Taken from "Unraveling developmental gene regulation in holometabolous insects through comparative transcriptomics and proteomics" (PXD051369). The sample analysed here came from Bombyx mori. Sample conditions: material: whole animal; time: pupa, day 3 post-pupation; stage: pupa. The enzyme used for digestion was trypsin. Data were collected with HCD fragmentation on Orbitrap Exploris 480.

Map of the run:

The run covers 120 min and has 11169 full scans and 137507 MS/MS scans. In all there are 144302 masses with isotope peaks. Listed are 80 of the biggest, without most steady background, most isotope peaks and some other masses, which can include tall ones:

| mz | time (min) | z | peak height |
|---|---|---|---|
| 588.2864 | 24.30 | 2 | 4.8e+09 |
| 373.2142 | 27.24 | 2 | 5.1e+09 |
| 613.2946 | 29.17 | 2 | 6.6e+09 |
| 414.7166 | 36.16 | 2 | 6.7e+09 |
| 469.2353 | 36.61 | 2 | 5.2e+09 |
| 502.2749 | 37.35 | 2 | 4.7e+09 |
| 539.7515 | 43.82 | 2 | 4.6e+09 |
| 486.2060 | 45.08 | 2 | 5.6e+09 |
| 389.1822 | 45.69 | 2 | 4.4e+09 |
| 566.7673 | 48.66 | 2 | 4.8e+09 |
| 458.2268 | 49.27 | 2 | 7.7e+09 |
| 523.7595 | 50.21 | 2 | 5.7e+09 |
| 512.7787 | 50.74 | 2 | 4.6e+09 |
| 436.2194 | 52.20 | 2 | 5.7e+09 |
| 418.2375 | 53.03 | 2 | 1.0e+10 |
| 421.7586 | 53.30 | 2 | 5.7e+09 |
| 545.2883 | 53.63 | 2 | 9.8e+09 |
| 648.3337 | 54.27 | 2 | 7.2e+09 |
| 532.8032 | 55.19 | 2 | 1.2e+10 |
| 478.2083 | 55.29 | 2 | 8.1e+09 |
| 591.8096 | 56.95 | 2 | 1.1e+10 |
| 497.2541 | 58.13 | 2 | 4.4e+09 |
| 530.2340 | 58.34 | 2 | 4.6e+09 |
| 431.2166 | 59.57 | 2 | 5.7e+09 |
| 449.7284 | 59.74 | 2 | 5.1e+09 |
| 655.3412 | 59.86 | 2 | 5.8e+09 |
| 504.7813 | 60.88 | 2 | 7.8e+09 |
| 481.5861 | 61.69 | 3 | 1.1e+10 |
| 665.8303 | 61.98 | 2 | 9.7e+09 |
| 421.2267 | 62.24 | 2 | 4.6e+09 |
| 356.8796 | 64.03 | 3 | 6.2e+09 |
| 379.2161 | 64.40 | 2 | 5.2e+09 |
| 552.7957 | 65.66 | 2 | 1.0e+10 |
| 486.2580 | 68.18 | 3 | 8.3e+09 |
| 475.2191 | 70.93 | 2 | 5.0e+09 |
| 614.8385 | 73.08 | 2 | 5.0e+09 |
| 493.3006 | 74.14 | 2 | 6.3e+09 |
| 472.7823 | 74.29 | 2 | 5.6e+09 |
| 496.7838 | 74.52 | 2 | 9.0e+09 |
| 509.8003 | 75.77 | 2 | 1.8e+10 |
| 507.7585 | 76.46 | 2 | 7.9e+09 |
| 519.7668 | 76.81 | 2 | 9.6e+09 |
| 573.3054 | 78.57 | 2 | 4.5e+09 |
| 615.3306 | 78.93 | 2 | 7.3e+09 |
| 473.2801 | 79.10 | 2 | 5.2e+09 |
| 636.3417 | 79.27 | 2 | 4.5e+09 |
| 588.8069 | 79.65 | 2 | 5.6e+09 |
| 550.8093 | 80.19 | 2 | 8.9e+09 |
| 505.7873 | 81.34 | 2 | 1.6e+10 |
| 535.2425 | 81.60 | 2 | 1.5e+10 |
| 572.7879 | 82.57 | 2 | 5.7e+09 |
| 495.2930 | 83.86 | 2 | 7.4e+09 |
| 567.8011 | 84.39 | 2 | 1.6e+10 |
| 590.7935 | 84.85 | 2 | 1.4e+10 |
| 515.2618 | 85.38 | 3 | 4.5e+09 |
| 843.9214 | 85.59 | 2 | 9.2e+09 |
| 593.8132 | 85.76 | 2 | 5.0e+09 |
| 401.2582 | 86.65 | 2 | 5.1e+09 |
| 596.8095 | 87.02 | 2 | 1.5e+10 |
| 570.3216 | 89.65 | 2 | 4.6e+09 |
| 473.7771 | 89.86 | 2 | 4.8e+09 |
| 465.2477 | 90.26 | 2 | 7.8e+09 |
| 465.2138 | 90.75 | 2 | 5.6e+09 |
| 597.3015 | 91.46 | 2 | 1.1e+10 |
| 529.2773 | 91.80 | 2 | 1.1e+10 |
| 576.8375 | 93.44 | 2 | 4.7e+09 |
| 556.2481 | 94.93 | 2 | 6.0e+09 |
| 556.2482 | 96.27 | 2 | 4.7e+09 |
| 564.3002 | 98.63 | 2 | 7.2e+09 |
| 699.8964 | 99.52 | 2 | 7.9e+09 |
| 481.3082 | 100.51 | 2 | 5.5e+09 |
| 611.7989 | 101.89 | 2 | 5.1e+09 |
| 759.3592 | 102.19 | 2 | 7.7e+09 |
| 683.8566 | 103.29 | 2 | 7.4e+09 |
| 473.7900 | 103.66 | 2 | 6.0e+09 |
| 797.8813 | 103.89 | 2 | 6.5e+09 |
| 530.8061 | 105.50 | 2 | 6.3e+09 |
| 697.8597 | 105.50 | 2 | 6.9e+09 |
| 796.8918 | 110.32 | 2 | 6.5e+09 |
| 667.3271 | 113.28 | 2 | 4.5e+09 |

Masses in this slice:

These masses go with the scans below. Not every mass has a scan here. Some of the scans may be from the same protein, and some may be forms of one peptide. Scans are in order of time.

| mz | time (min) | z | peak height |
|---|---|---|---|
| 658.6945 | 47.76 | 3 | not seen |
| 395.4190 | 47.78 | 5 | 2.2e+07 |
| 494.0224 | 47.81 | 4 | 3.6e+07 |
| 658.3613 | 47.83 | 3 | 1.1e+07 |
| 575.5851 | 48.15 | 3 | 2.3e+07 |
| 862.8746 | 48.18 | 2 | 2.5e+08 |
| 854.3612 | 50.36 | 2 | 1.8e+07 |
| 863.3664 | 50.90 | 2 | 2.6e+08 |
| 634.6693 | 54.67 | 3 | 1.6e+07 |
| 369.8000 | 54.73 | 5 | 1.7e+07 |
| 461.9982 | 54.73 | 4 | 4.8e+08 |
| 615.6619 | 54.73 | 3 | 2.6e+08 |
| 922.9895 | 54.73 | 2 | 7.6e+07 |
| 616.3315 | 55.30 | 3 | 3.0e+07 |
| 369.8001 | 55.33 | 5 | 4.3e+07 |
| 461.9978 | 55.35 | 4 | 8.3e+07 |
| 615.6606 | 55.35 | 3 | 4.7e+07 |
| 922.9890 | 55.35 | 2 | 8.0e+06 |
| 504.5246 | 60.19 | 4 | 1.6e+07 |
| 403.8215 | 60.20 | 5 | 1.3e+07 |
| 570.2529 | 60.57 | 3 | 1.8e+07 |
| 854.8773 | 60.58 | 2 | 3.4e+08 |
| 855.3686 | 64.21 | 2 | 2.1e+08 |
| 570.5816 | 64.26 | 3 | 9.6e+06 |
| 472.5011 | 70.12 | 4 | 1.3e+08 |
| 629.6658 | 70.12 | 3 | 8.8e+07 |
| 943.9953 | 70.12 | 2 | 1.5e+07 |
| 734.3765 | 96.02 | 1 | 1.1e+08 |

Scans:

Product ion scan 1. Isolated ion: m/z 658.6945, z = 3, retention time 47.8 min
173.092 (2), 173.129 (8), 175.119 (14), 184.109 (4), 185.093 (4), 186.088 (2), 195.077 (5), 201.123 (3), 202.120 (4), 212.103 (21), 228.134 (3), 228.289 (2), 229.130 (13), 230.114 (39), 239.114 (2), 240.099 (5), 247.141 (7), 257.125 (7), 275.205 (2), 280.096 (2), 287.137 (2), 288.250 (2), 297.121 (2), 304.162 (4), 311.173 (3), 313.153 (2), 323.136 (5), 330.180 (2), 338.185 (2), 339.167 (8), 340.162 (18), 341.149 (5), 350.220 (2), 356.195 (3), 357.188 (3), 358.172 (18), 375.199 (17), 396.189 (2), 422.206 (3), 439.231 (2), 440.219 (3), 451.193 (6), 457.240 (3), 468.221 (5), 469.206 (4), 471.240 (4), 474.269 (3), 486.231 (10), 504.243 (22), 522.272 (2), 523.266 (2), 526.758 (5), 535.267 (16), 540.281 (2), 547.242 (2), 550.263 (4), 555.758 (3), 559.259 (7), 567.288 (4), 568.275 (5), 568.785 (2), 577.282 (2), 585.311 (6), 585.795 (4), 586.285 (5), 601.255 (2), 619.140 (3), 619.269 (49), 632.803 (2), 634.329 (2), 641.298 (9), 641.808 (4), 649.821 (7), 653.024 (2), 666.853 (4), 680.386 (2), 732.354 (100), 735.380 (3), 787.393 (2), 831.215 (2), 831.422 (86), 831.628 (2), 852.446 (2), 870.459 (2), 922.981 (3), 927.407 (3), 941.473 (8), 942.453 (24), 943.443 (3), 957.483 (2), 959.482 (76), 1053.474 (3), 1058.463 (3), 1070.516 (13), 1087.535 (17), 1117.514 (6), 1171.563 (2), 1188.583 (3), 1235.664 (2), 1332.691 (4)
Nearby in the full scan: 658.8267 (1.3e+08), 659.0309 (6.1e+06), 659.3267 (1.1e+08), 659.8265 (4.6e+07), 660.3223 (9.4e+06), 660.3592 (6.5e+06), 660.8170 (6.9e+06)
Marked peaks: y2+ +KK (275.205), y7+ (852.446), y9++ +FH (568.785), y10+ +V (1235.664), y11+ +P (1332.691), y11++ (666.853), y12++ +H (735.380), y15++ +YVL (922.981), y5-NH3++ (304.162)
Best match: KYVLHPVFHEVYGEKK at M+1 (prob. 40%)

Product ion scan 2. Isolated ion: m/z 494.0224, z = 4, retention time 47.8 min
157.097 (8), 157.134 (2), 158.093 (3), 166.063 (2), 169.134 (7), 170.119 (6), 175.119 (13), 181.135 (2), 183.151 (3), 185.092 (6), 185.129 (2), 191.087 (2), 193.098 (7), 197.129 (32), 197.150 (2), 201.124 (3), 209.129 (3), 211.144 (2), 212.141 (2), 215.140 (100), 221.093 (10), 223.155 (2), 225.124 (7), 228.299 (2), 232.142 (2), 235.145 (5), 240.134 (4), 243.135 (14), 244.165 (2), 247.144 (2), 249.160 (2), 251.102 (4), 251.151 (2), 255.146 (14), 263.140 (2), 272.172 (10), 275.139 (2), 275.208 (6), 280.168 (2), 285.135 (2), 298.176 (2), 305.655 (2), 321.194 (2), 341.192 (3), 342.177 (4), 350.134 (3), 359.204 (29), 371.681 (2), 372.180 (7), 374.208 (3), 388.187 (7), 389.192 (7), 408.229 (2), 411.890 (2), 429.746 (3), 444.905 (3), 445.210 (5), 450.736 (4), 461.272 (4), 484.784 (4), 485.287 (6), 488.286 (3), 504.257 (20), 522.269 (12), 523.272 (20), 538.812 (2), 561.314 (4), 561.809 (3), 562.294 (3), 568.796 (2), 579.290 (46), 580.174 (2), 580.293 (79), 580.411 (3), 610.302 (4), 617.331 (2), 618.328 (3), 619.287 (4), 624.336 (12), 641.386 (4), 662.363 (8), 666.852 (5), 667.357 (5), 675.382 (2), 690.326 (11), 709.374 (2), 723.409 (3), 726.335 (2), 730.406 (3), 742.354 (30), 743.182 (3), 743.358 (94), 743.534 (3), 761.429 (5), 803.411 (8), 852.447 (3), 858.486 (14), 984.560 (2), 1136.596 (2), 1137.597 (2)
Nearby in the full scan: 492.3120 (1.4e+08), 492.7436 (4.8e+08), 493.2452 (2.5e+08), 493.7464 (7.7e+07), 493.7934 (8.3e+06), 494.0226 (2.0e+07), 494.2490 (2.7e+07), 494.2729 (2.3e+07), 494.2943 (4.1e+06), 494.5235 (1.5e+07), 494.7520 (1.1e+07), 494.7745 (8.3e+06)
Marked peaks: y2+ +KK (275.208), y4+ +GE (461.272), y5+ +Y (624.336), y6+ +V (723.409), y7+ +E (852.447), y9+ +FH (1136.596), y9++ (568.796), y10++ +V (618.328), y11++ +P (666.852), y11+++ (444.905), b5+ (641.386), b5++ (321.194), b8+ +PVF (984.560), b9++ +H (561.314), b11++ +EV (675.382), b2-NH3+ (275.139), b3-NH3+ (374.208), b10-NH3++ (617.331), y11++ isotope (667.357), y9+ isotope (1137.597)
Best match: KYVLHPVFHEVYGEKK (prob. 90%)

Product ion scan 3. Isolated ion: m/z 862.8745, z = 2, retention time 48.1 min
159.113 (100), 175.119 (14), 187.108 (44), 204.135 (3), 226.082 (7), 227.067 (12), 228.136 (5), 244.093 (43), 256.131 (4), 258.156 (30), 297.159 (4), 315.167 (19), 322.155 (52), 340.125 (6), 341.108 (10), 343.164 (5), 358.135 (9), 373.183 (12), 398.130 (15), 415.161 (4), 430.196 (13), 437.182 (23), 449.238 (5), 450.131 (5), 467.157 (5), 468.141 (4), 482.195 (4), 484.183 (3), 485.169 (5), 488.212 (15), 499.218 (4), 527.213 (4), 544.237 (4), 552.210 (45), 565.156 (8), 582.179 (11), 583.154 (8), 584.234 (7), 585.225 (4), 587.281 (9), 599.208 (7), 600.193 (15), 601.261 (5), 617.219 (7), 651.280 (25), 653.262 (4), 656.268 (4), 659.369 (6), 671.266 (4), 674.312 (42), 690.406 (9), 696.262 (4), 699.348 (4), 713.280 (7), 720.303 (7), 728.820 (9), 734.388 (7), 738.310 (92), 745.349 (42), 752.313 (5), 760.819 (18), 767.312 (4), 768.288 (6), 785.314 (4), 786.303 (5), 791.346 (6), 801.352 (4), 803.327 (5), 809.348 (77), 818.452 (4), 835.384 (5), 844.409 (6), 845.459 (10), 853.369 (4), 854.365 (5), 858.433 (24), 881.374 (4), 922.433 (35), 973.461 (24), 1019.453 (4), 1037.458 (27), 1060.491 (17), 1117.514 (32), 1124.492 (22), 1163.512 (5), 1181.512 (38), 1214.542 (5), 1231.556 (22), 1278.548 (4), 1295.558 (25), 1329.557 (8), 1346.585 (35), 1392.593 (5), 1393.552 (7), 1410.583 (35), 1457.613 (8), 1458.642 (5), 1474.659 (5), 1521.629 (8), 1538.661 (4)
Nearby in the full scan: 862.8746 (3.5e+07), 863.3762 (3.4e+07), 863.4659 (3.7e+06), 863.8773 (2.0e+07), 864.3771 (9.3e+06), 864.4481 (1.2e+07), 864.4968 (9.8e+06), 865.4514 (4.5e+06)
Marked peaks: y1+ +R (175.119), y2+ +M(+15.99) (322.155), y3+ +D (437.182), y4+ +D (552.210), y5+ +V (651.280), y6+ +S (738.310), y7+ +A (809.348), y8+ +L (922.433), y9+ +D (1037.458), y10+ +S (1124.492), y11+ +G (1181.512), y12+ +N (1295.558), y13+ +D (1410.583), b2+ +SV (187.108), b3+ +Q (315.167), b4+ +D (430.196), b5+ +N (544.237), b6+ +G (601.261), y2-CH4SO+ (258.156), y3-CH4SO+ (373.183), y4-CH4SO+ (488.212), y5-CH4SO+ (587.281), y6-CH4SO+ (674.312), y6-H2O+ (720.303), y7-CH4SO+ (745.349), y8-CH4SO+ (858.433), y9-CH4SO+ (973.461), y9-H2O+ (1019.453), y10-CH4SO+ (1060.491), y11-CH4SO+ (1117.514), y11-H2O+ (1163.512), y12-CH4SO+ (1231.556), y13-CH4SO+ (1346.585), y13-NH3+ (1393.552), y14-NH3+ (1521.629), y14-H2O++ (760.819), b3-H2O+ (297.159), b5-NH3+ (527.213), b6-NH3+ (584.234), b7-NH3+ (671.266), b8-H2O+ (785.314), a2+ (159.113), prec-NH3++ (854.365), VQ internal (228.136), QD internal (244.093), VQD internal (343.164), QDN internal (358.135), QDNG internal (415.161)
Best match: SVQDNGSDLASVDDM(+15.99)R (prob. 99%)

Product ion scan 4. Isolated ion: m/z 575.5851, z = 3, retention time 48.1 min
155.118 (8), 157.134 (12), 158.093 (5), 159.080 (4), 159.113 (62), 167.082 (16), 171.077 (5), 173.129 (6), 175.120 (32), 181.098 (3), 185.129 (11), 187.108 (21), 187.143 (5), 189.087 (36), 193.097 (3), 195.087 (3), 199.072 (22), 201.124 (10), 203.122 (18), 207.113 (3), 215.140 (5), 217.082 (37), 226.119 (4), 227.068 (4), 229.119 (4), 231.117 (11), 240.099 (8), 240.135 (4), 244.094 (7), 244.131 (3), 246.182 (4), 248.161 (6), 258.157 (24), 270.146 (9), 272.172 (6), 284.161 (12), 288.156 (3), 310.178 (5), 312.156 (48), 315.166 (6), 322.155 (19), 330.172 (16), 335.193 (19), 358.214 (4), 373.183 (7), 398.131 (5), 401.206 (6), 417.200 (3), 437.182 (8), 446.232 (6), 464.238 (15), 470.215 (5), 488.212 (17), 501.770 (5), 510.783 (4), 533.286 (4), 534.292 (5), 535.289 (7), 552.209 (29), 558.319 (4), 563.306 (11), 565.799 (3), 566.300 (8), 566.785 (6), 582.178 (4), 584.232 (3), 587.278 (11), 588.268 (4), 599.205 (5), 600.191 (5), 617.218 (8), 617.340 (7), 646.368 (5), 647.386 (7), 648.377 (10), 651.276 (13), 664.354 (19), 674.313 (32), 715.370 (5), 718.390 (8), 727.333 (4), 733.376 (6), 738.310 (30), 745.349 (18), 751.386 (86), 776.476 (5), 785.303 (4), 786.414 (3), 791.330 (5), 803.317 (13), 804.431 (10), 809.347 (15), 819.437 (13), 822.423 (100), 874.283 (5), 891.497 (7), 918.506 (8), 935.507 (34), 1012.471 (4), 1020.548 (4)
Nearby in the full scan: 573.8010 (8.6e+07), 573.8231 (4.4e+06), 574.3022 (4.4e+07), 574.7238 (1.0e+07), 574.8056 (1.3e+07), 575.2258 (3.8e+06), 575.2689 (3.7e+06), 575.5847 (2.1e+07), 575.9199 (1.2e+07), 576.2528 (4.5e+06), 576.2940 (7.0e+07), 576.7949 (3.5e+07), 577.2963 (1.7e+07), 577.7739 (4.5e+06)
The same neutral mass as scan 3, at another charge and at about the same time. Recurring here: scan 3's b3+, y1+, y2+, y3+, y4+, y5+, y6+ and y7+.
Marked peaks: y1+ +R (175.120), y2+ +M(+15.99) (322.155), y3+ +D (437.182), y4+ +D (552.209), y5+ +V (651.276), y6+ +S (738.310), y7+ +A (809.347), b2+ +SV (187.108), b3+ +Q (315.166), b8+ (803.317), y1-NH3+ (158.093), y2-CH4SO+ (258.157), y3-CH4SO+ (373.183), y4-CH4SO+ (488.212), y5-CH4SO+ (587.278), y6-CH4SO+ (674.313), y7-CH4SO+ (745.349), y7-H2O+ (791.330), b6-NH3+ (584.232), b8-H2O+ (785.303), a2+ (159.113)
Best match: SVQDNGSDLASVDDM(+15.99)R (prob. 99%)
Further peaks fit a co-eluting peptide: DTLASTVESTK, charge 2, m/z 576.29; its peaks: b2+ (217.082), y2+ (248.161), y3+ (335.193), b4+ (401.206), y4+ (464.238), y5+ (563.306), y6+ (664.354), y7+ (751.386), y8+ (822.423), y9+ (935.507)

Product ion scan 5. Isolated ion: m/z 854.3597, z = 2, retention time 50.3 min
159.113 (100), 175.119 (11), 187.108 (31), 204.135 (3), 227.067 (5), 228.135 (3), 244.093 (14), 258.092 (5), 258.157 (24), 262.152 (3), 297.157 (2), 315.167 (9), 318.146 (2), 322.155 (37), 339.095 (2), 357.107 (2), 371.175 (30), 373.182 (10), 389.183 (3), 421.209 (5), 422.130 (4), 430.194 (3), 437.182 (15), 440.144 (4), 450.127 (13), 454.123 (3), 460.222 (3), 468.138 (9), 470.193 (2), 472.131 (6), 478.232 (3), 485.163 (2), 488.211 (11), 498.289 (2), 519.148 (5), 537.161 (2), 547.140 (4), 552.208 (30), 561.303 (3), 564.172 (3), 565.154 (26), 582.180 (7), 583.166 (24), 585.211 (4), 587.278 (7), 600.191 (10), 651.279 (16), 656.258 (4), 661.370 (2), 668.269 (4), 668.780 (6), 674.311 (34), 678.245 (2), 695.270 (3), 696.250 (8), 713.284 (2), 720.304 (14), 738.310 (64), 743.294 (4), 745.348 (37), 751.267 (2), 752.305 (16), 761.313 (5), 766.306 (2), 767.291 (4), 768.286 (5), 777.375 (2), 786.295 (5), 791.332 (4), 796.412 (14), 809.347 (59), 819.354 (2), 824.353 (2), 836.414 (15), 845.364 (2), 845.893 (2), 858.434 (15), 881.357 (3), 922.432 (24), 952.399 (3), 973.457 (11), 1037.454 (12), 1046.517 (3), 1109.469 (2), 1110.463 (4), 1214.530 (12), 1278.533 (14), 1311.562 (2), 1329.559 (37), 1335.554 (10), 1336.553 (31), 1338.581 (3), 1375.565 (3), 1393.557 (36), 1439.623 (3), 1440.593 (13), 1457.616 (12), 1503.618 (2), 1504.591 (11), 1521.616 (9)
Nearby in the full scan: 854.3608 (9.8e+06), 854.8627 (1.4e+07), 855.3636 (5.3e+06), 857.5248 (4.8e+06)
Against scan 4, this peptide measures about 17.03 Da lighter. Shared peaks include that scan's b3+, y1+, y2+, y3+, y4+, y5+, y6+ and y7+. Moved by the same mass: that scan's b8+ to 786.295.
Marked peaks: y1+ +R (175.119), y2+ +M(+15.99) (322.155), y3+ +D (437.182), y4+ +D (552.208), y5+ +V (651.279), y6+ +S (738.310), y7+ +A (809.347), y8+ +L (922.432), y9+ +D (1037.454), y12+ +N(-17.03)GS (1278.533), y13+ +D (1393.557), y14+ +Q (1521.616), y14++ (761.313), b2+ +SV (187.108), b3+ +Q (315.167), b4+ +D (430.194), b8+ (786.295), y2-CH4SO+ (258.157), y3-CH4SO+ (373.182), y4-CH4SO+ (488.211), y5-CH4SO+ (587.278), y6-CH4SO+ (674.311), y6-H2O+ (720.304), y7-CH4SO+ (745.348), y7-H2O+ (791.332), y8-CH4SO+ (858.434), y9-CH4SO+ (973.457), y12-CH4SO+ (1214.530), y13-CH4SO+ (1329.559), y14-CH4SO+ (1457.616), y14-H2O+ (1503.618), y14-NH3+ (1504.591), y14-H2O++ (752.305), b3-H2O+ (297.157), b8-H2O+ (768.286), b9-H2O+ (881.357), b10-H2O+ (952.399), a2+ (159.113), prec-H2O++ (845.364), VQ internal (228.135), QD internal (244.093), DN(-17.03)GS internal (357.107)
Best match: SVQDN(-17.03)GSDLASVDDM(+15.99)R (prob. 70%)

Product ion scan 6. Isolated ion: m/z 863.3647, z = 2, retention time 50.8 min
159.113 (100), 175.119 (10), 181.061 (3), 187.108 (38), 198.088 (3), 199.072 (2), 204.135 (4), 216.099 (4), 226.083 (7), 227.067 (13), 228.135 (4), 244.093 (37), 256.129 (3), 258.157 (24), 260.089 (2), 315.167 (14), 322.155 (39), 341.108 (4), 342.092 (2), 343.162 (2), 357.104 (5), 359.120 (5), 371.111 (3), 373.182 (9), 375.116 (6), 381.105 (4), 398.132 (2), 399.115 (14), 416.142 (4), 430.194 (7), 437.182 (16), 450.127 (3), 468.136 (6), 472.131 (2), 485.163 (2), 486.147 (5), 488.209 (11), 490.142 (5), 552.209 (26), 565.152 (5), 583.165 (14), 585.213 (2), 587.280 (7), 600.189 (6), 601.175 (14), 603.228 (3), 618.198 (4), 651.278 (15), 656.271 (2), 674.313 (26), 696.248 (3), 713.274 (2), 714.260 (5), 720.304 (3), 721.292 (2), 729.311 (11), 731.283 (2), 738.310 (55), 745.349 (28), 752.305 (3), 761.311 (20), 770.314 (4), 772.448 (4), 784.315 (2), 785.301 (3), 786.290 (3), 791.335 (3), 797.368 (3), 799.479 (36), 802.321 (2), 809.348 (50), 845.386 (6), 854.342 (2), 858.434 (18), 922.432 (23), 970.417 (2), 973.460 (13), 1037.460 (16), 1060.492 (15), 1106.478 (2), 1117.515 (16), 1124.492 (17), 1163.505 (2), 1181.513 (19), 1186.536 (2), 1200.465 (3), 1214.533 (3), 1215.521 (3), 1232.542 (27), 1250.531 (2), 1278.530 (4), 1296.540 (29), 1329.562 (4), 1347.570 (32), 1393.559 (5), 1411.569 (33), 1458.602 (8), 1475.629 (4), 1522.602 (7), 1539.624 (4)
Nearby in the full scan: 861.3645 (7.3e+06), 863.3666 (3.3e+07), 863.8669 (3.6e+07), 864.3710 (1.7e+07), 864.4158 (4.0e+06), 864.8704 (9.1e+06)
Relative to scan 3, the neutral mass is about 0.98 Da heavier. The peaks in common include scan 3's y4+, y5+, y6+, y7+, y8+, y9+, y10+ and y11+. Moved by the same mass: that scan's y12+ to 1296.540, y13+ to 1411.569.
Marked peaks: y1+ +R (175.119), y2+ +M(+15.99) (322.155), y3+ +D (437.182), y4+ +D (552.209), y5+ +V (651.278), y6+ +S (738.310), y7+ +A (809.348), y8+ +L (922.432), y9+ +D (1037.460), y10+ +S (1124.492), y11+ +G (1181.513), y12+ +N(+0.98) (1296.540), y13+ +D (1411.569), y14+ +Q (1539.624), y14++ (770.314), b2+ +SV (187.108), b3+ +Q (315.167), b4+ +D (430.194), y2-CH4SO+ (258.157), y3-CH4SO+ (373.182), y4-CH4SO+ (488.209), y5-CH4SO+ (587.280), y6-CH4SO+ (674.313), y6-H2O+ (720.304), y7-CH4SO+ (745.349), y7-H2O+ (791.335), y8-CH4SO+ (858.434), y9-CH4SO+ (973.460), y10-CH4SO+ (1060.492), y10-H2O+ (1106.478), y11-CH4SO+ (1117.515), y11-H2O+ (1163.505), y12-CH4SO+ (1232.542), y12-H2O+ (1278.530), y13-CH4SO+ (1347.570), y13-H2O+ (1393.559), y14-CH4SO+ (1475.629), y14-NH3+ (1522.602), y14-H2O++ (761.311), b6-NH3+ (585.213), b8-H2O+ (786.290), b10-H2O+ (970.417), a2+ (159.113), QD-CO internal (216.099), VQ internal (228.135), QD internal (244.093), N(+0.98)GS internal (260.089), VQD internal (343.162), QDN(+0.98) internal (359.120), DN(+0.98)GS internal (375.116), QDN(+0.98)G internal (416.142)
Best match: SVQDN(+0.98)GSDLASVDDM(+15.99)R (prob. 99%)

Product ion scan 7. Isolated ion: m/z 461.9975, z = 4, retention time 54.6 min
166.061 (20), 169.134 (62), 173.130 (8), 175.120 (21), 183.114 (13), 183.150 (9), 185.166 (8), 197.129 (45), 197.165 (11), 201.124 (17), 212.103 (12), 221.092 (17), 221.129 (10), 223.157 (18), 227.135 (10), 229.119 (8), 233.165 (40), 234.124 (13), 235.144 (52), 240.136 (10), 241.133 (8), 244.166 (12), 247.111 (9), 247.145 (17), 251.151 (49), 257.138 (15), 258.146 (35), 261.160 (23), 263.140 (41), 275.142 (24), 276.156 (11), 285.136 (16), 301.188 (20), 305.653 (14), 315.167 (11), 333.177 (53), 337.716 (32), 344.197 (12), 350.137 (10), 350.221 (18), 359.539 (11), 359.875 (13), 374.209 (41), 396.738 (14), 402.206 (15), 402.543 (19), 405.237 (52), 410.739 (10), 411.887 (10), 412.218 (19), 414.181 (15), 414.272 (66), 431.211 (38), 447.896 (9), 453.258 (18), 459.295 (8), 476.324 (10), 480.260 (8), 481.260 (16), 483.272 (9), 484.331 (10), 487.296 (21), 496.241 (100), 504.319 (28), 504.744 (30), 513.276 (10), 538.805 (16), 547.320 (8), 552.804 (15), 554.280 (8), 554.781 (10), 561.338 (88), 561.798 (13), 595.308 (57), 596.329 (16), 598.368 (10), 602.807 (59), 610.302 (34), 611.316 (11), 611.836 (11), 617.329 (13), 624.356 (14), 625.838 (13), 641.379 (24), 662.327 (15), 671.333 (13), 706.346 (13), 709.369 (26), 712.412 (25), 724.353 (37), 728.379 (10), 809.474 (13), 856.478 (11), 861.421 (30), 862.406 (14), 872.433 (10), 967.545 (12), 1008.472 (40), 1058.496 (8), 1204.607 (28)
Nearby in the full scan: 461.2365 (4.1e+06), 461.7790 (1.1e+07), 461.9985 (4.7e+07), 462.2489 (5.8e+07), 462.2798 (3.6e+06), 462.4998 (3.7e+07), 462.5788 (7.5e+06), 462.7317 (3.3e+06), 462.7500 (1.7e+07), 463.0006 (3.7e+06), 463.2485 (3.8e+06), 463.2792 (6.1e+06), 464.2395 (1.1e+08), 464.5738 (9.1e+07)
Against scan 2, this peptide measures about 128.10 Da lighter. Recurring here: scan 2's b5+. Shifted by that mass, divided by the ion's charge: scan 2's y4+ to 333.177 (y3+ here), y5+ to 496.241 (y4+ here), y6+ to 595.308 (y5+ here), y7+ to 724.353 (y6+ here), y9++ to 504.744 (y8++ here).
Marked peaks: y2+ +EK (276.156), y3+ +G (333.177), y4+ +Y (496.241), y5+ +V (595.308), y6+ +E (724.353), y7+ +H (861.421), y7++ (431.211), y8+ +F (1008.472), y8++ (504.744), y9++ +V (554.280), y10+ +P (1204.607), y10++ (602.807), y10+++ (402.206), y11++ +H (671.333), y11+++ (447.896), b4+ (504.319), b5+ +H (641.379), b10++ (625.838), y2-H2O+ (258.146), y3-H2O+ (315.167), y6-H2O+ (706.346), y11-H2O++ (662.327), b2-NH3+ (275.142), b3-NH3+ (374.209), b4-NH3+ (487.296), b5-NH3+ (624.356), b7-NH3++ (410.739), b8-NH3+ (967.545), b9-NH3++ (552.804), b10-NH3++ (617.329), a4+ (476.324), PVF internal (344.197), YGE internal (350.137), VLH internal (350.221), FHE internal (414.181), HPVF internal (481.260), PVFHE internal (610.302), PVFHEV internal (709.369), y10+++ isotope (402.543), y9++ isotope (554.781)
Best match: KYVLHPVFHEVYGEK (prob. 99%)

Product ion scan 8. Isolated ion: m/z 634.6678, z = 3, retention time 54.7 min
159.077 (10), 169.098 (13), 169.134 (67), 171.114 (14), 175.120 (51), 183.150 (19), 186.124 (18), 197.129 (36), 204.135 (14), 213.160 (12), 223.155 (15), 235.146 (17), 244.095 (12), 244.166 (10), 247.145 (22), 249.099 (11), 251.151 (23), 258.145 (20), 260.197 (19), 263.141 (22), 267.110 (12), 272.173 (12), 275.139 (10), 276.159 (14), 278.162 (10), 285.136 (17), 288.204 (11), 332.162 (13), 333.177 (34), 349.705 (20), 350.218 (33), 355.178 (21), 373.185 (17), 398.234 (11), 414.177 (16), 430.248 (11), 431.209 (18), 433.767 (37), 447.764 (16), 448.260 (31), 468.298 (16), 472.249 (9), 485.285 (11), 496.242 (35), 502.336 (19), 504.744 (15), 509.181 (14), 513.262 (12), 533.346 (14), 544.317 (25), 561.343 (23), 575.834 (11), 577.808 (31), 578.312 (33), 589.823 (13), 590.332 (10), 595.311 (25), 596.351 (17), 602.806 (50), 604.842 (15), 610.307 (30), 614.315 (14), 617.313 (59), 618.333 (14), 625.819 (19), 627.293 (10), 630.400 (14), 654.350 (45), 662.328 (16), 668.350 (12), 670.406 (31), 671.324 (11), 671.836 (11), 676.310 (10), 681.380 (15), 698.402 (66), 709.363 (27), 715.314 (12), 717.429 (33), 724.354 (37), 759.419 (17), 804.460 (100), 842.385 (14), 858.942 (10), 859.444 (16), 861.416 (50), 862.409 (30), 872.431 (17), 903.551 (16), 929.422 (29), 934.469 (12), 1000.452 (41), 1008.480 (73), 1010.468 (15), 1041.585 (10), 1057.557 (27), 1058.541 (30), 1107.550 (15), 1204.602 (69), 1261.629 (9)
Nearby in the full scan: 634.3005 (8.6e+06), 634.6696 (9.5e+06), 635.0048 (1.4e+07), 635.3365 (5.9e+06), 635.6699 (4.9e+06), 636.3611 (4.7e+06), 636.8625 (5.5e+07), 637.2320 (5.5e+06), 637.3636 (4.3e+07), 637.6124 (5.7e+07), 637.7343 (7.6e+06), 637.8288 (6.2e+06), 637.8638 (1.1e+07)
Against scan 7, this peptide measures about 57.02 Da heavier. Recurring here: scan 7's y5+, y6+, y7+, y7++, y8+, y8++, y10+ and y10++. Shifted by that mass, divided by the ion's charge: scan 7's b4+ to 561.343, b5+ to 698.402, b10++ to 654.350.
Marked peaks: y2+ +EK (276.159), y3+ +G (333.177), y4+ +Y (496.242), y5+ +V (595.311), y6+ +E (724.354), y7+ +H (861.416), y7++ (431.209), y8+ +F (1008.480), y8++ (504.744), y9+ +V (1107.550), y10+ +P (1204.602), y10++ (602.806), y14++ (858.942), b3+ +K(+57.02)YV (448.260), b4+ +L (561.343), b5+ +H (698.402), b5++ (349.705), b6++ +P (398.234), b7++ +V (447.764), b8+ +F (1041.585), b9++ +H (589.823), b10++ +E (654.350), y2-H2O+ (258.145), y11-H2O++ (662.328), b2-NH3+ (332.162), b3-H2O+ (430.248), b4-NH3+ (544.317), b4-H2O++ (272.173), b5-NH3+ (681.380), a4+ (533.346), a5+ (670.406), VLH internal (350.218), FHE internal (414.177), y14++ isotope (859.444)
Best match: K(+57.02)YVLHPVFHEVYGEK (prob. 65%); else (+57.02)-KYVLHPVFHEVYGEK (prob. 25%)
These differ only in where the modification sits.

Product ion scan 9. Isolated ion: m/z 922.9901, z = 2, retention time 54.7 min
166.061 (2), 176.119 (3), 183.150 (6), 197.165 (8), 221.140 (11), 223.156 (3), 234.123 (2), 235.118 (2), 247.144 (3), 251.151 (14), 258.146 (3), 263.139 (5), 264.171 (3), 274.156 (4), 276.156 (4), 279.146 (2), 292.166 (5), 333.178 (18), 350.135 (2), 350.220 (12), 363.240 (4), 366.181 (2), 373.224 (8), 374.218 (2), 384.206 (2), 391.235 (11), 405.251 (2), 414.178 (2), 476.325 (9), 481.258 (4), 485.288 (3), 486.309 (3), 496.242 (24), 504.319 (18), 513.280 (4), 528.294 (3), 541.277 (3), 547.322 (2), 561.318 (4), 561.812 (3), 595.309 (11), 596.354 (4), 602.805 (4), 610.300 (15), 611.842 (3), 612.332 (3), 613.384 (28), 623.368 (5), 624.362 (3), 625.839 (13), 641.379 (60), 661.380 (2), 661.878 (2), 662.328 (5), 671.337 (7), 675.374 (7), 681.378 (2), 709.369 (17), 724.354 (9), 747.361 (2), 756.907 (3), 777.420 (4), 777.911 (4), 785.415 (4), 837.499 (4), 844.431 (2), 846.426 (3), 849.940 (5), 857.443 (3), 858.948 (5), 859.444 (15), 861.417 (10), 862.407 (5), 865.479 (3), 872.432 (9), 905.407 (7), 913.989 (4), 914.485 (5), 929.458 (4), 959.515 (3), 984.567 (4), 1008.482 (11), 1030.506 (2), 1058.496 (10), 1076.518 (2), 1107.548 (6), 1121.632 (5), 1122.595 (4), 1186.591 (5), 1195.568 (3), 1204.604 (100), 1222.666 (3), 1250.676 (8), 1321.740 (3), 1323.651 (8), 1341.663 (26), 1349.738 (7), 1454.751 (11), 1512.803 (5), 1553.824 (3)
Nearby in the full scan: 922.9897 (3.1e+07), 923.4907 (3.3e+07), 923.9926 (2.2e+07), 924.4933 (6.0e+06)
The same neutral mass as scan 7, in a different charge state and at about the same time. Shared peaks include that scan's y4+, y5+, y6+, y7+, y8+, y10+, y10++ and y11++.
Marked peaks: y2+ +EK (276.156), y3+ +G (333.178), y4+ +Y (496.242), y5+ +V (595.309), y6+ +E (724.354), y7+ +H (861.417), y8+ +F (1008.482), y9+ +V (1107.548), y10+ +P (1204.604), y10++ (602.805), y11+ +H (1341.663), y11++ (671.337), y12+ +L (1454.751), y13+ +V (1553.824), y13++ (777.420), y14++ +Y (858.948), b2+ +KY (292.166), b3+ +V (391.235), b4+ +L (504.319), b5+ +H (641.379), b7+ +PV (837.499), b8+ +F (984.567), b9+ +H (1121.632), b9++ (561.318), b10+ +E (1250.676), b10++ (625.839), b11+ +V (1349.738), b11++ (675.374), b12+ +Y (1512.803), b12++ (756.907), b13++ +G (785.415), b14++ +E (849.940), y2-H2O+ (258.146), y10-H2O+ (1186.591), y11-H2O+ (1323.651), y11-H2O++ (662.328), b2-H2O+ (274.156), b3-H2O+ (373.224), b4-H2O+ (486.309), b5-H2O+ (623.368), a2+ (264.171), a3+ (363.240), a4+ (476.325), a5+ (613.384), a11+ (1321.740), prec-H2O++ (913.989), prec-NH3++ (914.485), LH-CO internal (223.156), HP internal (235.118), VF internal (247.144), LH internal (251.151), YV internal (263.139), YGE internal (350.135), VLH internal (350.220), HEV internal (366.181), VFH internal (384.206), FHE internal (414.178), HPVF internal (481.258), YVLH internal (513.280), PVFHE internal (610.300), PVFHEV internal (709.369)
Best match: KYVLHPVFHEVYGEK (prob. 99%)

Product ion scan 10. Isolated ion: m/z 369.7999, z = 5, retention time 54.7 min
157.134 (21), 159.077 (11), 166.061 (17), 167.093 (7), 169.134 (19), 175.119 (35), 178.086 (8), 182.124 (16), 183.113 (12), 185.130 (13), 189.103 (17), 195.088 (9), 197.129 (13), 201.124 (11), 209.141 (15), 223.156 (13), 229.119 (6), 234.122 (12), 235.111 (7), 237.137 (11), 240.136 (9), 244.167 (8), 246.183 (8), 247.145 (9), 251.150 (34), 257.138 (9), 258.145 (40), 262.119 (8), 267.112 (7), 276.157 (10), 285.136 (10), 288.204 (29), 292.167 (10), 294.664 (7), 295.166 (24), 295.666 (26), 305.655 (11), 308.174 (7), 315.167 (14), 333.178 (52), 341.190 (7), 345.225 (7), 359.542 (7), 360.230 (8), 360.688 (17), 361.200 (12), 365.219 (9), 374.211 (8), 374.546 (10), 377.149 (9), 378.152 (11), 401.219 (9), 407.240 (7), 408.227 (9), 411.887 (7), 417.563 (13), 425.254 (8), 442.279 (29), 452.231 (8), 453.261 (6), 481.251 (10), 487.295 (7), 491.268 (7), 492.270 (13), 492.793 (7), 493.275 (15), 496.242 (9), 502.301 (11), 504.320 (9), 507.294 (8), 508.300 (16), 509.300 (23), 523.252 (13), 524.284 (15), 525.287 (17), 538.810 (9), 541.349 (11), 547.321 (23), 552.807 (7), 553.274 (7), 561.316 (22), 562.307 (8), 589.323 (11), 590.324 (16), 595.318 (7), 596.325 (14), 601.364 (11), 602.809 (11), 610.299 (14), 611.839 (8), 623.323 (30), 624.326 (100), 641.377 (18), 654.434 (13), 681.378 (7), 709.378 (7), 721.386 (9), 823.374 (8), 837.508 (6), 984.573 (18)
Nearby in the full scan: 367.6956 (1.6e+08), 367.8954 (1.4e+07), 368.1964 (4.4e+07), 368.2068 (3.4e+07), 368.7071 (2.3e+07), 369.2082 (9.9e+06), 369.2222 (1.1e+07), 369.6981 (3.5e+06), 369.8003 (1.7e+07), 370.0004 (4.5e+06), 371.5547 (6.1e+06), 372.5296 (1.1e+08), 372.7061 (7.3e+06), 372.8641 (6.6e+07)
The same neutral mass as scan 7, at another charge and at about the same time. Shared peaks include scan 7's b4+, b5+, y2+, y3+, y4+, y5+ and y10++.
Marked peaks: y2+ +EK (276.157), y3+ +G (333.178), y3++ (167.093), y4+ +Y (496.242), y5+ +V (595.318), y10++ (602.809), b2+ +KY (292.167), b4+ +VL (504.320), b5+ +H (641.377), b7+ +PV (837.508), b8+ +F (984.573), b8++ (492.793), b9++ +H (561.316), b9+++ (374.546), b10+++ +E (417.563), y2-H2O+ (258.145), y3-H2O+ (315.167), b3-NH3+ (374.211), b4-NH3+ (487.295), b9-NH3++ (552.807), PVFHE internal (610.299)
Best match: KYVLHPVFHEVYGEK (prob. 99%)

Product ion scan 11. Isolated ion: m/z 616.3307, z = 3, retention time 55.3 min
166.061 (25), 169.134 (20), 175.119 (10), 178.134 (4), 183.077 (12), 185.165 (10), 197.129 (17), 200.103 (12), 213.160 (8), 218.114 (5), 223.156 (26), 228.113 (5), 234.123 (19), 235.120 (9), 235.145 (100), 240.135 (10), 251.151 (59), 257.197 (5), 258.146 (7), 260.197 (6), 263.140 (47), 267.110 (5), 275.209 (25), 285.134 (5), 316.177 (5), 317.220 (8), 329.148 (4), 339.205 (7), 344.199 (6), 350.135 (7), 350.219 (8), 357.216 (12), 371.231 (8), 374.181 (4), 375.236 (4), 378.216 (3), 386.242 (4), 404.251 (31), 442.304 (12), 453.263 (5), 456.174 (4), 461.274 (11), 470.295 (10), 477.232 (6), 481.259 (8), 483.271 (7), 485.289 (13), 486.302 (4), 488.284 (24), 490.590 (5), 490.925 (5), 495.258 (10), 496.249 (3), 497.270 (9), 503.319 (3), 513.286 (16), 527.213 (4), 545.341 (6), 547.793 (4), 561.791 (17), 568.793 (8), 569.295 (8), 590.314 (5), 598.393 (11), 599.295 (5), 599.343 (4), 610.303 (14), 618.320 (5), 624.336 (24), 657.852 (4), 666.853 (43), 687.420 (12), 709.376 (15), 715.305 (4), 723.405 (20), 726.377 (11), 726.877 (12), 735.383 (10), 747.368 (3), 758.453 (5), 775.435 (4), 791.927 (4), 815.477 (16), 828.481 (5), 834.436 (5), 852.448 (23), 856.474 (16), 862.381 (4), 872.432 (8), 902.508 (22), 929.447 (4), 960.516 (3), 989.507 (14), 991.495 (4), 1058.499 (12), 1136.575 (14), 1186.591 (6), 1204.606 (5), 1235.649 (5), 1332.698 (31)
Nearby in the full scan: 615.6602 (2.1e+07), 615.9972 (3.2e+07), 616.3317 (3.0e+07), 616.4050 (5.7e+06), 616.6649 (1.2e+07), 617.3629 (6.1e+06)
Marked peaks: y2+ +KK (275.209), y3+ +E (404.251), y4+ +G (461.274), y5+ +Y (624.336), y6+ +V (723.405), y7+ +E (852.448), y8+ +H (989.507), y8++ (495.258), y9+ +F (1136.575), y9++ (568.793), y10+ +V (1235.649), y10++ (618.320), y11+ +P (1332.698), y11++ (666.853), y12++ +H (735.383), y12+++ (490.590), y13++ +L (791.927), b2+ +YV (263.140), b4+ +LH (513.286), b7+ +PVF (856.474), b8++ +H (497.270), b9++ +E (561.791), y2-H2O+ (257.197), y3-H2O+ (386.242), y7-H2O+ (834.436), y11-H2O++ (657.852), y12-H2O++ (726.377), a2+ (235.145), a4+ (485.289), a7+ (828.481), PV-CO internal (169.134), VL-CO internal (185.165), PV internal (197.129), VL internal (213.160), LH-CO internal (223.156), HP internal (235.120), EK-H2O internal (240.135), LH internal (251.151), EK internal (258.146), HE internal (267.110), FH internal (285.134), PVF internal (344.199), YGE internal (350.135), VLH internal (350.219), HPVF internal (481.259), PVFHE internal (610.303), y12+++ isotope (490.925), y9++ isotope (569.295), y12-H2O++ isotope (726.877)
Best match: YVLHPVFHEVYGEKK at M+2 (prob. 99%)

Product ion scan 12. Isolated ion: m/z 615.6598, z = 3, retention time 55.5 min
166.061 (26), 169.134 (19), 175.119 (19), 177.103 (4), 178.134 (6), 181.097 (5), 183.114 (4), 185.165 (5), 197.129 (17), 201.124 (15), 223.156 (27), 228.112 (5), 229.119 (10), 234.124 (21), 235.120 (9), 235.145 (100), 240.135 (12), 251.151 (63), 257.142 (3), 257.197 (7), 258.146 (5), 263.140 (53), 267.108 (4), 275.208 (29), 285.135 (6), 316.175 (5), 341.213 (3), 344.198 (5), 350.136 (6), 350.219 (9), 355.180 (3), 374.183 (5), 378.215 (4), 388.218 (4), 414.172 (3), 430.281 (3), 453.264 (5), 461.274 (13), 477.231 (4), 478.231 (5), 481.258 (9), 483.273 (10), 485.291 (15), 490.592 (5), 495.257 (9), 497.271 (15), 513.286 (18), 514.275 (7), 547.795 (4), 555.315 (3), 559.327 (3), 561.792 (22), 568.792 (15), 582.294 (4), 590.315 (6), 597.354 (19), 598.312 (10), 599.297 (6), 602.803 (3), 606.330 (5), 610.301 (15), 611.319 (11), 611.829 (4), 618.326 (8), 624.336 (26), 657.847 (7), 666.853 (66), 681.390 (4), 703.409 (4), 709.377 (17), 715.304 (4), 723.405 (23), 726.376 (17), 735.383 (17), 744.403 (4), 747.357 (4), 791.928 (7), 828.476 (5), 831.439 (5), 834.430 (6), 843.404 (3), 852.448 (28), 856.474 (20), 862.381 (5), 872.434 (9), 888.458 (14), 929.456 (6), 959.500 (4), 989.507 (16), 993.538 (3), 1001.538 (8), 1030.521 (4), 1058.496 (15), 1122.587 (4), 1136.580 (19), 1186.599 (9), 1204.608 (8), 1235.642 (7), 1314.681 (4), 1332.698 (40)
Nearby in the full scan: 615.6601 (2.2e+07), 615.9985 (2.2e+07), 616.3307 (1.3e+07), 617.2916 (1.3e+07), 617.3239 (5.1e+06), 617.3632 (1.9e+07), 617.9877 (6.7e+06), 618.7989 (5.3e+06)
Relative to scan 2, the neutral mass is about 128.10 Da lighter. Recurring here: scan 2's y4+, y5+, y6+, y7+, y9+, y9++, y10++ and y11++. Shifted by that mass, divided by the ion's charge: that scan's b5+ to 513.286 (b4+ here), b8+ to 856.474 (b7+ here), b9++ to 497.271 (b8++ here).
Marked peaks: y2+ +KK (275.208), y4+ +GE (461.274), y5+ +Y (624.336), y6+ +V (723.405), y7+ +E (852.448), y8+ +H (989.507), y8++ (495.257), y9+ +F (1136.580), y9++ (568.792), y10+ +V (1235.642), y10++ (618.326), y11+ +P (1332.698), y11++ (666.853), y12++ +H (735.383), y12+++ (490.592), y13++ +L (791.928), b2+ +YV (263.140), b4+ +LH (513.286), b7+ +PVF (856.474), b8+ +H (993.538), b8++ (497.271), b9++ +E (561.792), y2-H2O+ (257.197), y5-H2O+ (606.330), y11-H2O+ (1314.681), y11-H2O++ (657.847), y12-H2O++ (726.376), a2+ (235.145), a4+ (485.291), a7+ (828.476), PV-CO internal (169.134), PV internal (197.129), EV-CO internal (201.124), LH-CO internal (223.156), EV internal (229.119), HP internal (235.120), EK-H2O internal (240.135), LH internal (251.151), FH-CO internal (257.142), EK internal (258.146), HE internal (267.108), FH internal (285.135), PVF internal (344.198), YGE internal (350.136), VLH internal (350.219), YGEK internal (478.231), HPVF internal (481.258), PVFHE internal (610.301)
Best match: YVLHPVFHEVYGEKK (prob. 99%)

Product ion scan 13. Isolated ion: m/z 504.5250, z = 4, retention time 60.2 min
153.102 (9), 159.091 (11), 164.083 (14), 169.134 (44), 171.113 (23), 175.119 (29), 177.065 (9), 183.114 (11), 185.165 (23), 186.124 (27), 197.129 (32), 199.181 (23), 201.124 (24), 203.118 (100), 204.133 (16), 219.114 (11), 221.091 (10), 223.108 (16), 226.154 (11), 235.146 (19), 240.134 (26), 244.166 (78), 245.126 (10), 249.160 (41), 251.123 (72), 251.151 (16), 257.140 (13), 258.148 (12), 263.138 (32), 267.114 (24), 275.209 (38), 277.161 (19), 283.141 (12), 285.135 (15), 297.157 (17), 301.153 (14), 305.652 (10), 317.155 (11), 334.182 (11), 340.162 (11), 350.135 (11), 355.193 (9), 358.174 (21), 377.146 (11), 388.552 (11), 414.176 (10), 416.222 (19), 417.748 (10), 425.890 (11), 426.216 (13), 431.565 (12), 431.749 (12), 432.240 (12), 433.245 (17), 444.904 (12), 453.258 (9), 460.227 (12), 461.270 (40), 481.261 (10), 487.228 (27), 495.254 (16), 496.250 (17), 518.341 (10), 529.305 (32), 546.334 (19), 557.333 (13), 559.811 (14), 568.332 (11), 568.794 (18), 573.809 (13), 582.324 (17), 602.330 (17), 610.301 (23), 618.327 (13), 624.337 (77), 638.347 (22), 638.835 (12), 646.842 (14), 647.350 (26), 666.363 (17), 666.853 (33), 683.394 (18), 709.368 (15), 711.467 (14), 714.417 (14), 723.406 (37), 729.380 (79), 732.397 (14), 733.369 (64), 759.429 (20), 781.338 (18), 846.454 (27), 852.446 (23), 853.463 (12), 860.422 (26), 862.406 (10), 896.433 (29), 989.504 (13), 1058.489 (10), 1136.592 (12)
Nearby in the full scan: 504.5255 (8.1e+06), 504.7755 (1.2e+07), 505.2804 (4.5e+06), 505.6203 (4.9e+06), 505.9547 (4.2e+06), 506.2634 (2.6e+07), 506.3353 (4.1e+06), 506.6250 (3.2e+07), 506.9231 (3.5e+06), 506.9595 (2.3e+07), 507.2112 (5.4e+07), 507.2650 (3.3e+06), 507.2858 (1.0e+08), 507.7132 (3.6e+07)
Compared with scan 2, the neutral mass is about 42.01 Da heavier. Recurring here: scan 2's y4+, y5+, y6+, y7+, y9++, y10++, y11++ and y11+++. Moved by the same mass, divided by the ion's charge: scan 2's b5+ to 683.394, b9++ to 582.324.
Marked peaks: y2+ +KK (275.209), y4+ +GE (461.270), y5+ +Y (624.337), y6+ +V (723.406), y7+ +E (852.446), y8+ +H (989.504), y8++ (495.254), y9++ +F (568.794), y10++ +V (618.327), y11++ +P (666.853), y11+++ (444.904), b1+ +(+42.01)-K (171.113), b2+ +Y (334.182), b3+ +V (433.245), b4+ +L (546.334), b5+ +H (683.394), b9++ (582.324), b9+++ (388.552), b10++ +E (646.842), b10+++ (431.565), b2-NH3+ (317.155), b3-NH3+ (416.222), b4-NH3+ (529.305), b5-NH3+ (666.363), b7-NH3++ (431.749), b9-NH3++ (573.809), YGE internal (350.135), FHE internal (414.176), HPVF internal (481.261), PVFHE internal (610.301), PVFHEV internal (709.368)
Best match: (+42.01)-KYVLHPVFHEVYGEKK (prob. 90%)

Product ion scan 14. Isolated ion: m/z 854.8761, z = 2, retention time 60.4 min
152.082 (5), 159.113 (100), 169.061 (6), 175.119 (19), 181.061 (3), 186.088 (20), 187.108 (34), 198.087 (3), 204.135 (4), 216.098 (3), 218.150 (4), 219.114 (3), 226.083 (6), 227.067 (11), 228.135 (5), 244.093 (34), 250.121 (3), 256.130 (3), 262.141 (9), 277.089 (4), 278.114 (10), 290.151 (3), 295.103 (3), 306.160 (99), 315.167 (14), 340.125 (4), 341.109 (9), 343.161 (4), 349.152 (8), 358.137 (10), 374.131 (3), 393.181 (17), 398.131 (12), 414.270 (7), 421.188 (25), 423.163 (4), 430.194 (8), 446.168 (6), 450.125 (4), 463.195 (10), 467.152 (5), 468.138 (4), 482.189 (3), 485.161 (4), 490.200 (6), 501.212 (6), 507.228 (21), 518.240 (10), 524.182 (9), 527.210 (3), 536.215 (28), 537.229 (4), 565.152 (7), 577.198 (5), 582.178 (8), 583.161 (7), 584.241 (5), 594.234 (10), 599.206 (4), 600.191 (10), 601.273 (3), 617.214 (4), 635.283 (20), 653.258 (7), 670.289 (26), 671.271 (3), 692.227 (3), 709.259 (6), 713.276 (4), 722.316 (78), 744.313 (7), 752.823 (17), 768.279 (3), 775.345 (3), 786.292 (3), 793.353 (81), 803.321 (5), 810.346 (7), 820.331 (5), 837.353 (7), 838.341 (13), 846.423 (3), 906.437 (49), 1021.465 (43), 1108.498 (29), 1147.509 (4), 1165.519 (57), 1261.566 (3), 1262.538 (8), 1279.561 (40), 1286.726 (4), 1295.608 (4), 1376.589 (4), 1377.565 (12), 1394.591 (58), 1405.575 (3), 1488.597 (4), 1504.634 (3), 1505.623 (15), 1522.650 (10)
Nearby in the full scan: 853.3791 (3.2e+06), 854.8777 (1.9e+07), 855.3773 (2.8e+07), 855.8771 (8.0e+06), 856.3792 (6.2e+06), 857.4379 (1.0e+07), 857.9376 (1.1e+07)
Compared with scan 4, this peptide measures about 16.00 Da lighter. Shared peaks include that scan's b2+, b3+, b8+ and y1+. Shifted by that mass: that scan's y2+ to 306.160, y3+ to 421.188, y4+ to 536.215, y5+ to 635.283, y6+ to 722.316.
Marked peaks: y1+ +R (175.119), y2+ +M (306.160), y3+ +D (421.188), y4+ +D (536.215), y5+ +V (635.283), y6+ +S (722.316), y7+ +A (793.353), y8+ +L (906.437), y9+ +D (1021.465), y10+ +S (1108.498), y11+ +G (1165.519), y12+ +N (1279.561), y13+ +D (1394.591), y14+ +Q (1522.650), b2+ +SV (187.108), b3+ +Q (315.167), b4+ +D (430.194), b8+ (803.321), y7-H2O+ (775.345), y11-H2O+ (1147.509), y12-NH3+ (1262.538), y13-H2O+ (1376.589), y13-NH3+ (1377.565), y14-H2O+ (1504.634), y14-NH3+ (1505.623), y14-H2O++ (752.823), b5-NH3+ (527.210), b7-NH3+ (671.271), b8-NH3+ (786.292), a2+ (159.113), QD-CO internal (216.098), VQ internal (228.135), QD internal (244.093), VQD internal (343.161), QDN internal (358.137), DNGS internal (374.131)
Best match: SVQDNGSDLASVDDMR (prob. 99%)

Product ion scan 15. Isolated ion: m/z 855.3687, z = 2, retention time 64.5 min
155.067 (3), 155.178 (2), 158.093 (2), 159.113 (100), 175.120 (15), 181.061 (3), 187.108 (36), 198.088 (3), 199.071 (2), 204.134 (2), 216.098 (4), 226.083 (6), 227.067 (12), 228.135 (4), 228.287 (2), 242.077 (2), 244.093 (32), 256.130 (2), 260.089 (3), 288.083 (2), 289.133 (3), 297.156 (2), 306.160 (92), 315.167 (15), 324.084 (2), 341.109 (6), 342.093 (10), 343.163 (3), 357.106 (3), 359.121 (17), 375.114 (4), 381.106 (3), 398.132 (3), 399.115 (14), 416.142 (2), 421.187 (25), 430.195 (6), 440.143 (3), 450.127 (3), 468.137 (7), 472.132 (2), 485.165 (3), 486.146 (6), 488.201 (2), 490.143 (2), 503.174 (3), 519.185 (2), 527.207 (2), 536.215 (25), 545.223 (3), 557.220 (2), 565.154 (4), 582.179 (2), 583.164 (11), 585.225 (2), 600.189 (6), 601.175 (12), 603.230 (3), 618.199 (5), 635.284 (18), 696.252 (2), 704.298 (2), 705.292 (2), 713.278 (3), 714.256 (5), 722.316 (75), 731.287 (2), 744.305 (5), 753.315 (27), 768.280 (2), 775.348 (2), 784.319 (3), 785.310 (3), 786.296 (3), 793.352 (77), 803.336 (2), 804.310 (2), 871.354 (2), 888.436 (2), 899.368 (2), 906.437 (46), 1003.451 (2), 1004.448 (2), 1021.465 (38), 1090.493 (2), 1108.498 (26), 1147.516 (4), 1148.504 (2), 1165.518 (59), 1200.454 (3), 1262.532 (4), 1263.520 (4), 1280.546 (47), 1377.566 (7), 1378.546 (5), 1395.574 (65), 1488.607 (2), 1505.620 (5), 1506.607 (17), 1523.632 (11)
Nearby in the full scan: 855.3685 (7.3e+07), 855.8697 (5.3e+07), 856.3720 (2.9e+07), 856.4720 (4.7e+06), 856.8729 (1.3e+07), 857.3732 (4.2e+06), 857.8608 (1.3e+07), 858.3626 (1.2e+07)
Relative to scan 14, the neutral mass is about 0.99 Da heavier. Recurring here: scan 14's y4+, y5+, y6+, y7+, y8+, y9+, y10+ and y11+. Shifted by that mass: that scan's b8+ to 804.310, y12+ to 1280.546, y13+ to 1395.574, y14+ to 1523.632.
Marked peaks: y1+ +R (175.120), y2+ +M (306.160), y3+ +D (421.187), y4+ +D (536.215), y5+ +V (635.284), y6+ +S (722.316), y7+ +A (793.352), y8+ +L (906.437), y9+ +D (1021.465), y10+ +S (1108.498), y11+ +G (1165.518), y12+ +N(+0.98) (1280.546), y13+ +D (1395.574), y14+ +Q (1523.632), b2+ +SV (187.108), b3+ +Q (315.167), b4+ +D (430.195), b5+ +N(+0.98) (545.223), b8+ +GSD (804.310), y1-NH3+ (158.093), y2-NH3+ (289.133), y4-NH3+ (519.185), y6-NH3+ (705.292), y7-H2O+ (775.348), y9-H2O+ (1003.451), y10-H2O+ (1090.493), y11-H2O+ (1147.516), y12-H2O+ (1262.532), y12-NH3+ (1263.520), y13-H2O+ (1377.566), y13-NH3+ (1378.546), y14-H2O+ (1505.620), y14-NH3+ (1506.607), y14-H2O++ (753.315), y15-NH3++ (803.336), b3-H2O+ (297.156), b5-H2O+ (527.207), b8-H2O+ (786.296), a2+ (159.113), QD-CO internal (216.098), VQ internal (228.135), N(+0.98)GS-H2O internal (242.077), QD internal (244.093), N(+0.98)GS internal (260.089), DN(+0.98)G internal (288.083), VQD internal (343.163), QDN(+0.98) internal (359.121), DN(+0.98)GS internal (375.114), QDN(+0.98)G internal (416.142), y9-H2O+ isotope (1004.448)
Best match: SVQDN(+0.98)GSDLASVDDMR (prob. 99%)

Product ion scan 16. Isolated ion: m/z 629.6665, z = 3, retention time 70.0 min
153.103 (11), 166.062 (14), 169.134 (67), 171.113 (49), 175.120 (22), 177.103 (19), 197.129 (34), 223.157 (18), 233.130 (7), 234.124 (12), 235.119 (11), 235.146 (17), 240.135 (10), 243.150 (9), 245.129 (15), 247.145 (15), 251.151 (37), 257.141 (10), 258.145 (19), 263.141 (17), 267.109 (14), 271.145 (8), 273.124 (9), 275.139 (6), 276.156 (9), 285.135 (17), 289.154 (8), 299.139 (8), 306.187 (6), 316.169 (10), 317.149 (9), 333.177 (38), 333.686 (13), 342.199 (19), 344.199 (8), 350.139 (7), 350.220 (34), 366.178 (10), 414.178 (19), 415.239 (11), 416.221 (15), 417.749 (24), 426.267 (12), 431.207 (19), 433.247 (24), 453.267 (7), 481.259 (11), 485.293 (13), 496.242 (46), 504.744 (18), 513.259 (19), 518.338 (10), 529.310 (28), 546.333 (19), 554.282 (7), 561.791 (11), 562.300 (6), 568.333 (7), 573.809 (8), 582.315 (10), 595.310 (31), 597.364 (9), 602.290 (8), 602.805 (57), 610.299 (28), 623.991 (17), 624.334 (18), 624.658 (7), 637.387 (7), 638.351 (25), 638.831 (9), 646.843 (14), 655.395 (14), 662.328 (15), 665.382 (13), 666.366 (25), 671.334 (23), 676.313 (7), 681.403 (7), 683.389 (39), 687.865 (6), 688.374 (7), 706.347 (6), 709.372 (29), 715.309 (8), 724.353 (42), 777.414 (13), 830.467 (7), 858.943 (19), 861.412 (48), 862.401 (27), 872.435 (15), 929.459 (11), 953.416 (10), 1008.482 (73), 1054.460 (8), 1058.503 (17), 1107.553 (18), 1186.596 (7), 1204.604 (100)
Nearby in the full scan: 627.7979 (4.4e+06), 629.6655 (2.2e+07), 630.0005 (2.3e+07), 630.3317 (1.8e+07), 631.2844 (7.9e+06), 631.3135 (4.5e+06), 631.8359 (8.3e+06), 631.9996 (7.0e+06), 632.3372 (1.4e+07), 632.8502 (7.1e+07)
Compared with scan 9, the neutral mass is about 42.01 Da heavier. The peaks in common include that scan's y7+, y8+, y9+, y10+, y10++, y11++, y13++ and y14++. Shifted by that mass, divided by the ion's charge: scan 9's b3+ to 433.247, b4+ to 546.333, b5+ to 683.389, b10++ to 646.843.
Marked peaks: y2+ +EK (276.156), y3+ +G (333.177), y4+ +Y (496.242), y5+ +V (595.310), y6+ +E (724.353), y7+ +H (861.412), y7++ (431.207), y8+ +F (1008.482), y8++ (504.744), y9+ +V (1107.553), y9++ (554.282), y10+ +P (1204.604), y10++ (602.805), y11++ +H (671.334), y13++ +VL (777.414), y14++ +Y (858.943), b1+ +(+42.01)-K (171.113), b3+ +YV (433.247), b4+ +L (546.333), b5+ +H (683.389), b5++ (342.199), b10++ (646.843), y2-H2O+ (258.145), y5-H2O++ (289.154), y6-H2O+ (706.347), y10-H2O+ (1186.596), y11-H2O++ (662.328), b2-H2O+ (316.169), b2-NH3+ (317.149), b3-H2O+ (415.239), b3-NH3+ (416.221), b5-H2O+ (665.382), b5-NH3+ (666.366), b5-NH3++ (333.686), b9-NH3++ (573.809), b11-NH3++ (687.865), a4+ (518.338), a5+ (655.395), prec-NH3+++ (623.991), PV-CO internal (169.134), PV internal (197.129), LH-CO internal (223.157), HP internal (235.119), YV-CO internal (235.146), VF internal (247.145), LH internal (251.151), FH-CO internal (257.141), YV internal (263.141), HE internal (267.109), FH internal (285.135), PVF internal (344.199), VLH internal (350.220), HEV internal (366.178), FHE internal (414.178), HPVF internal (481.259), PVFHE internal (610.299), PVFHEV internal (709.372)
Best match: (+42.01)-KYVLHPVFHEVYGEK (prob. 90%)

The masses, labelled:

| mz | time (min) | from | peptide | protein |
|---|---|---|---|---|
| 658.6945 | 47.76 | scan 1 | KYVLHPVFHEVYGEKK at M+1 (only a guess) | Transferrin (O97158), if the peptide is right |
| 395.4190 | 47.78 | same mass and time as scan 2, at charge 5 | KYVLHPVFHEVYGEKK | Transferrin (O97158) |
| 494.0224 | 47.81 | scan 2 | KYVLHPVFHEVYGEKK | Transferrin (O97158) |
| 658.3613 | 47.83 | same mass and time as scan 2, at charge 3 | KYVLHPVFHEVYGEKK | Transferrin (O97158) |
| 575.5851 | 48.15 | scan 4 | SVQDNGSDLASVDDM(+15.99)R | Transferrin (O97158) |
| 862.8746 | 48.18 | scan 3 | SVQDNGSDLASVDDM(+15.99)R | Transferrin (O97158) |
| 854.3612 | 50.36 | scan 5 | SVQDN(-17.03)GSDLASVDDM(+15.99)R (uncertain) | Transferrin (O97158), if the peptide is right |
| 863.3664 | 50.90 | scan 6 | SVQDN(+0.98)GSDLASVDDM(+15.99)R | Transferrin (O97158) |
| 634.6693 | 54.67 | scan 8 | K(+57.02)YVLHPVFHEVYGEK (site uncertain) | Transferrin (O97158) |
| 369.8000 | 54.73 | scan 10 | KYVLHPVFHEVYGEK | Transferrin (O97158) |
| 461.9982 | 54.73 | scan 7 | KYVLHPVFHEVYGEK | Transferrin (O97158) |
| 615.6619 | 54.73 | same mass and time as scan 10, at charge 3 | KYVLHPVFHEVYGEK | Transferrin (O97158) |
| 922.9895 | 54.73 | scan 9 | KYVLHPVFHEVYGEK | Transferrin (O97158) |
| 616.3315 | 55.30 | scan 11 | YVLHPVFHEVYGEKK at M+2 | Transferrin (O97158) |
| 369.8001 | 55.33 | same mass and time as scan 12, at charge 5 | YVLHPVFHEVYGEKK | Transferrin (O97158) |
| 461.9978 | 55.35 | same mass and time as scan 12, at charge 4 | YVLHPVFHEVYGEKK | Transferrin (O97158) |
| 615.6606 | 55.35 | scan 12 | YVLHPVFHEVYGEKK | Transferrin (O97158) |
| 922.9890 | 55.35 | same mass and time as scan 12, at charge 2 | YVLHPVFHEVYGEKK | Transferrin (O97158) |
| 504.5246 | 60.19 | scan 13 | (+42.01)-KYVLHPVFHEVYGEKK | Transferrin (O97158) |
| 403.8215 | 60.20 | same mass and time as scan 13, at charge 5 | (+42.01)-KYVLHPVFHEVYGEKK | Transferrin (O97158) |
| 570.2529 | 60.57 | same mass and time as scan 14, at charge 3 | SVQDNGSDLASVDDMR | Transferrin (O97158) |
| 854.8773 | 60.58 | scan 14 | SVQDNGSDLASVDDMR | Transferrin (O97158) |
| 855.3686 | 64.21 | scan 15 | SVQDN(+0.98)GSDLASVDDMR | Transferrin (O97158) |
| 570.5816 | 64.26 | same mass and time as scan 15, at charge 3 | SVQDN(+0.98)GSDLASVDDMR | Transferrin (O97158) |
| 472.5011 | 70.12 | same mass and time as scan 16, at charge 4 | (+42.01)-KYVLHPVFHEVYGEK | Transferrin (O97158) |
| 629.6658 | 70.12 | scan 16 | (+42.01)-KYVLHPVFHEVYGEK | Transferrin (O97158) |
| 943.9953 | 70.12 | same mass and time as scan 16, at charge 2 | (+42.01)-KYVLHPVFHEVYGEK | Transferrin (O97158) |
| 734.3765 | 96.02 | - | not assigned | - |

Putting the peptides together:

- Scans 2, 3, 4, 6, 7, 8, 9, 10, 11, 12, 13, 14, 15 and 16: 4 peptides of Transferrin (692564, O97158). These scans cover residues 414-429 and 436-451 of its 681 residues. Scans 1 and 5 may belong here too.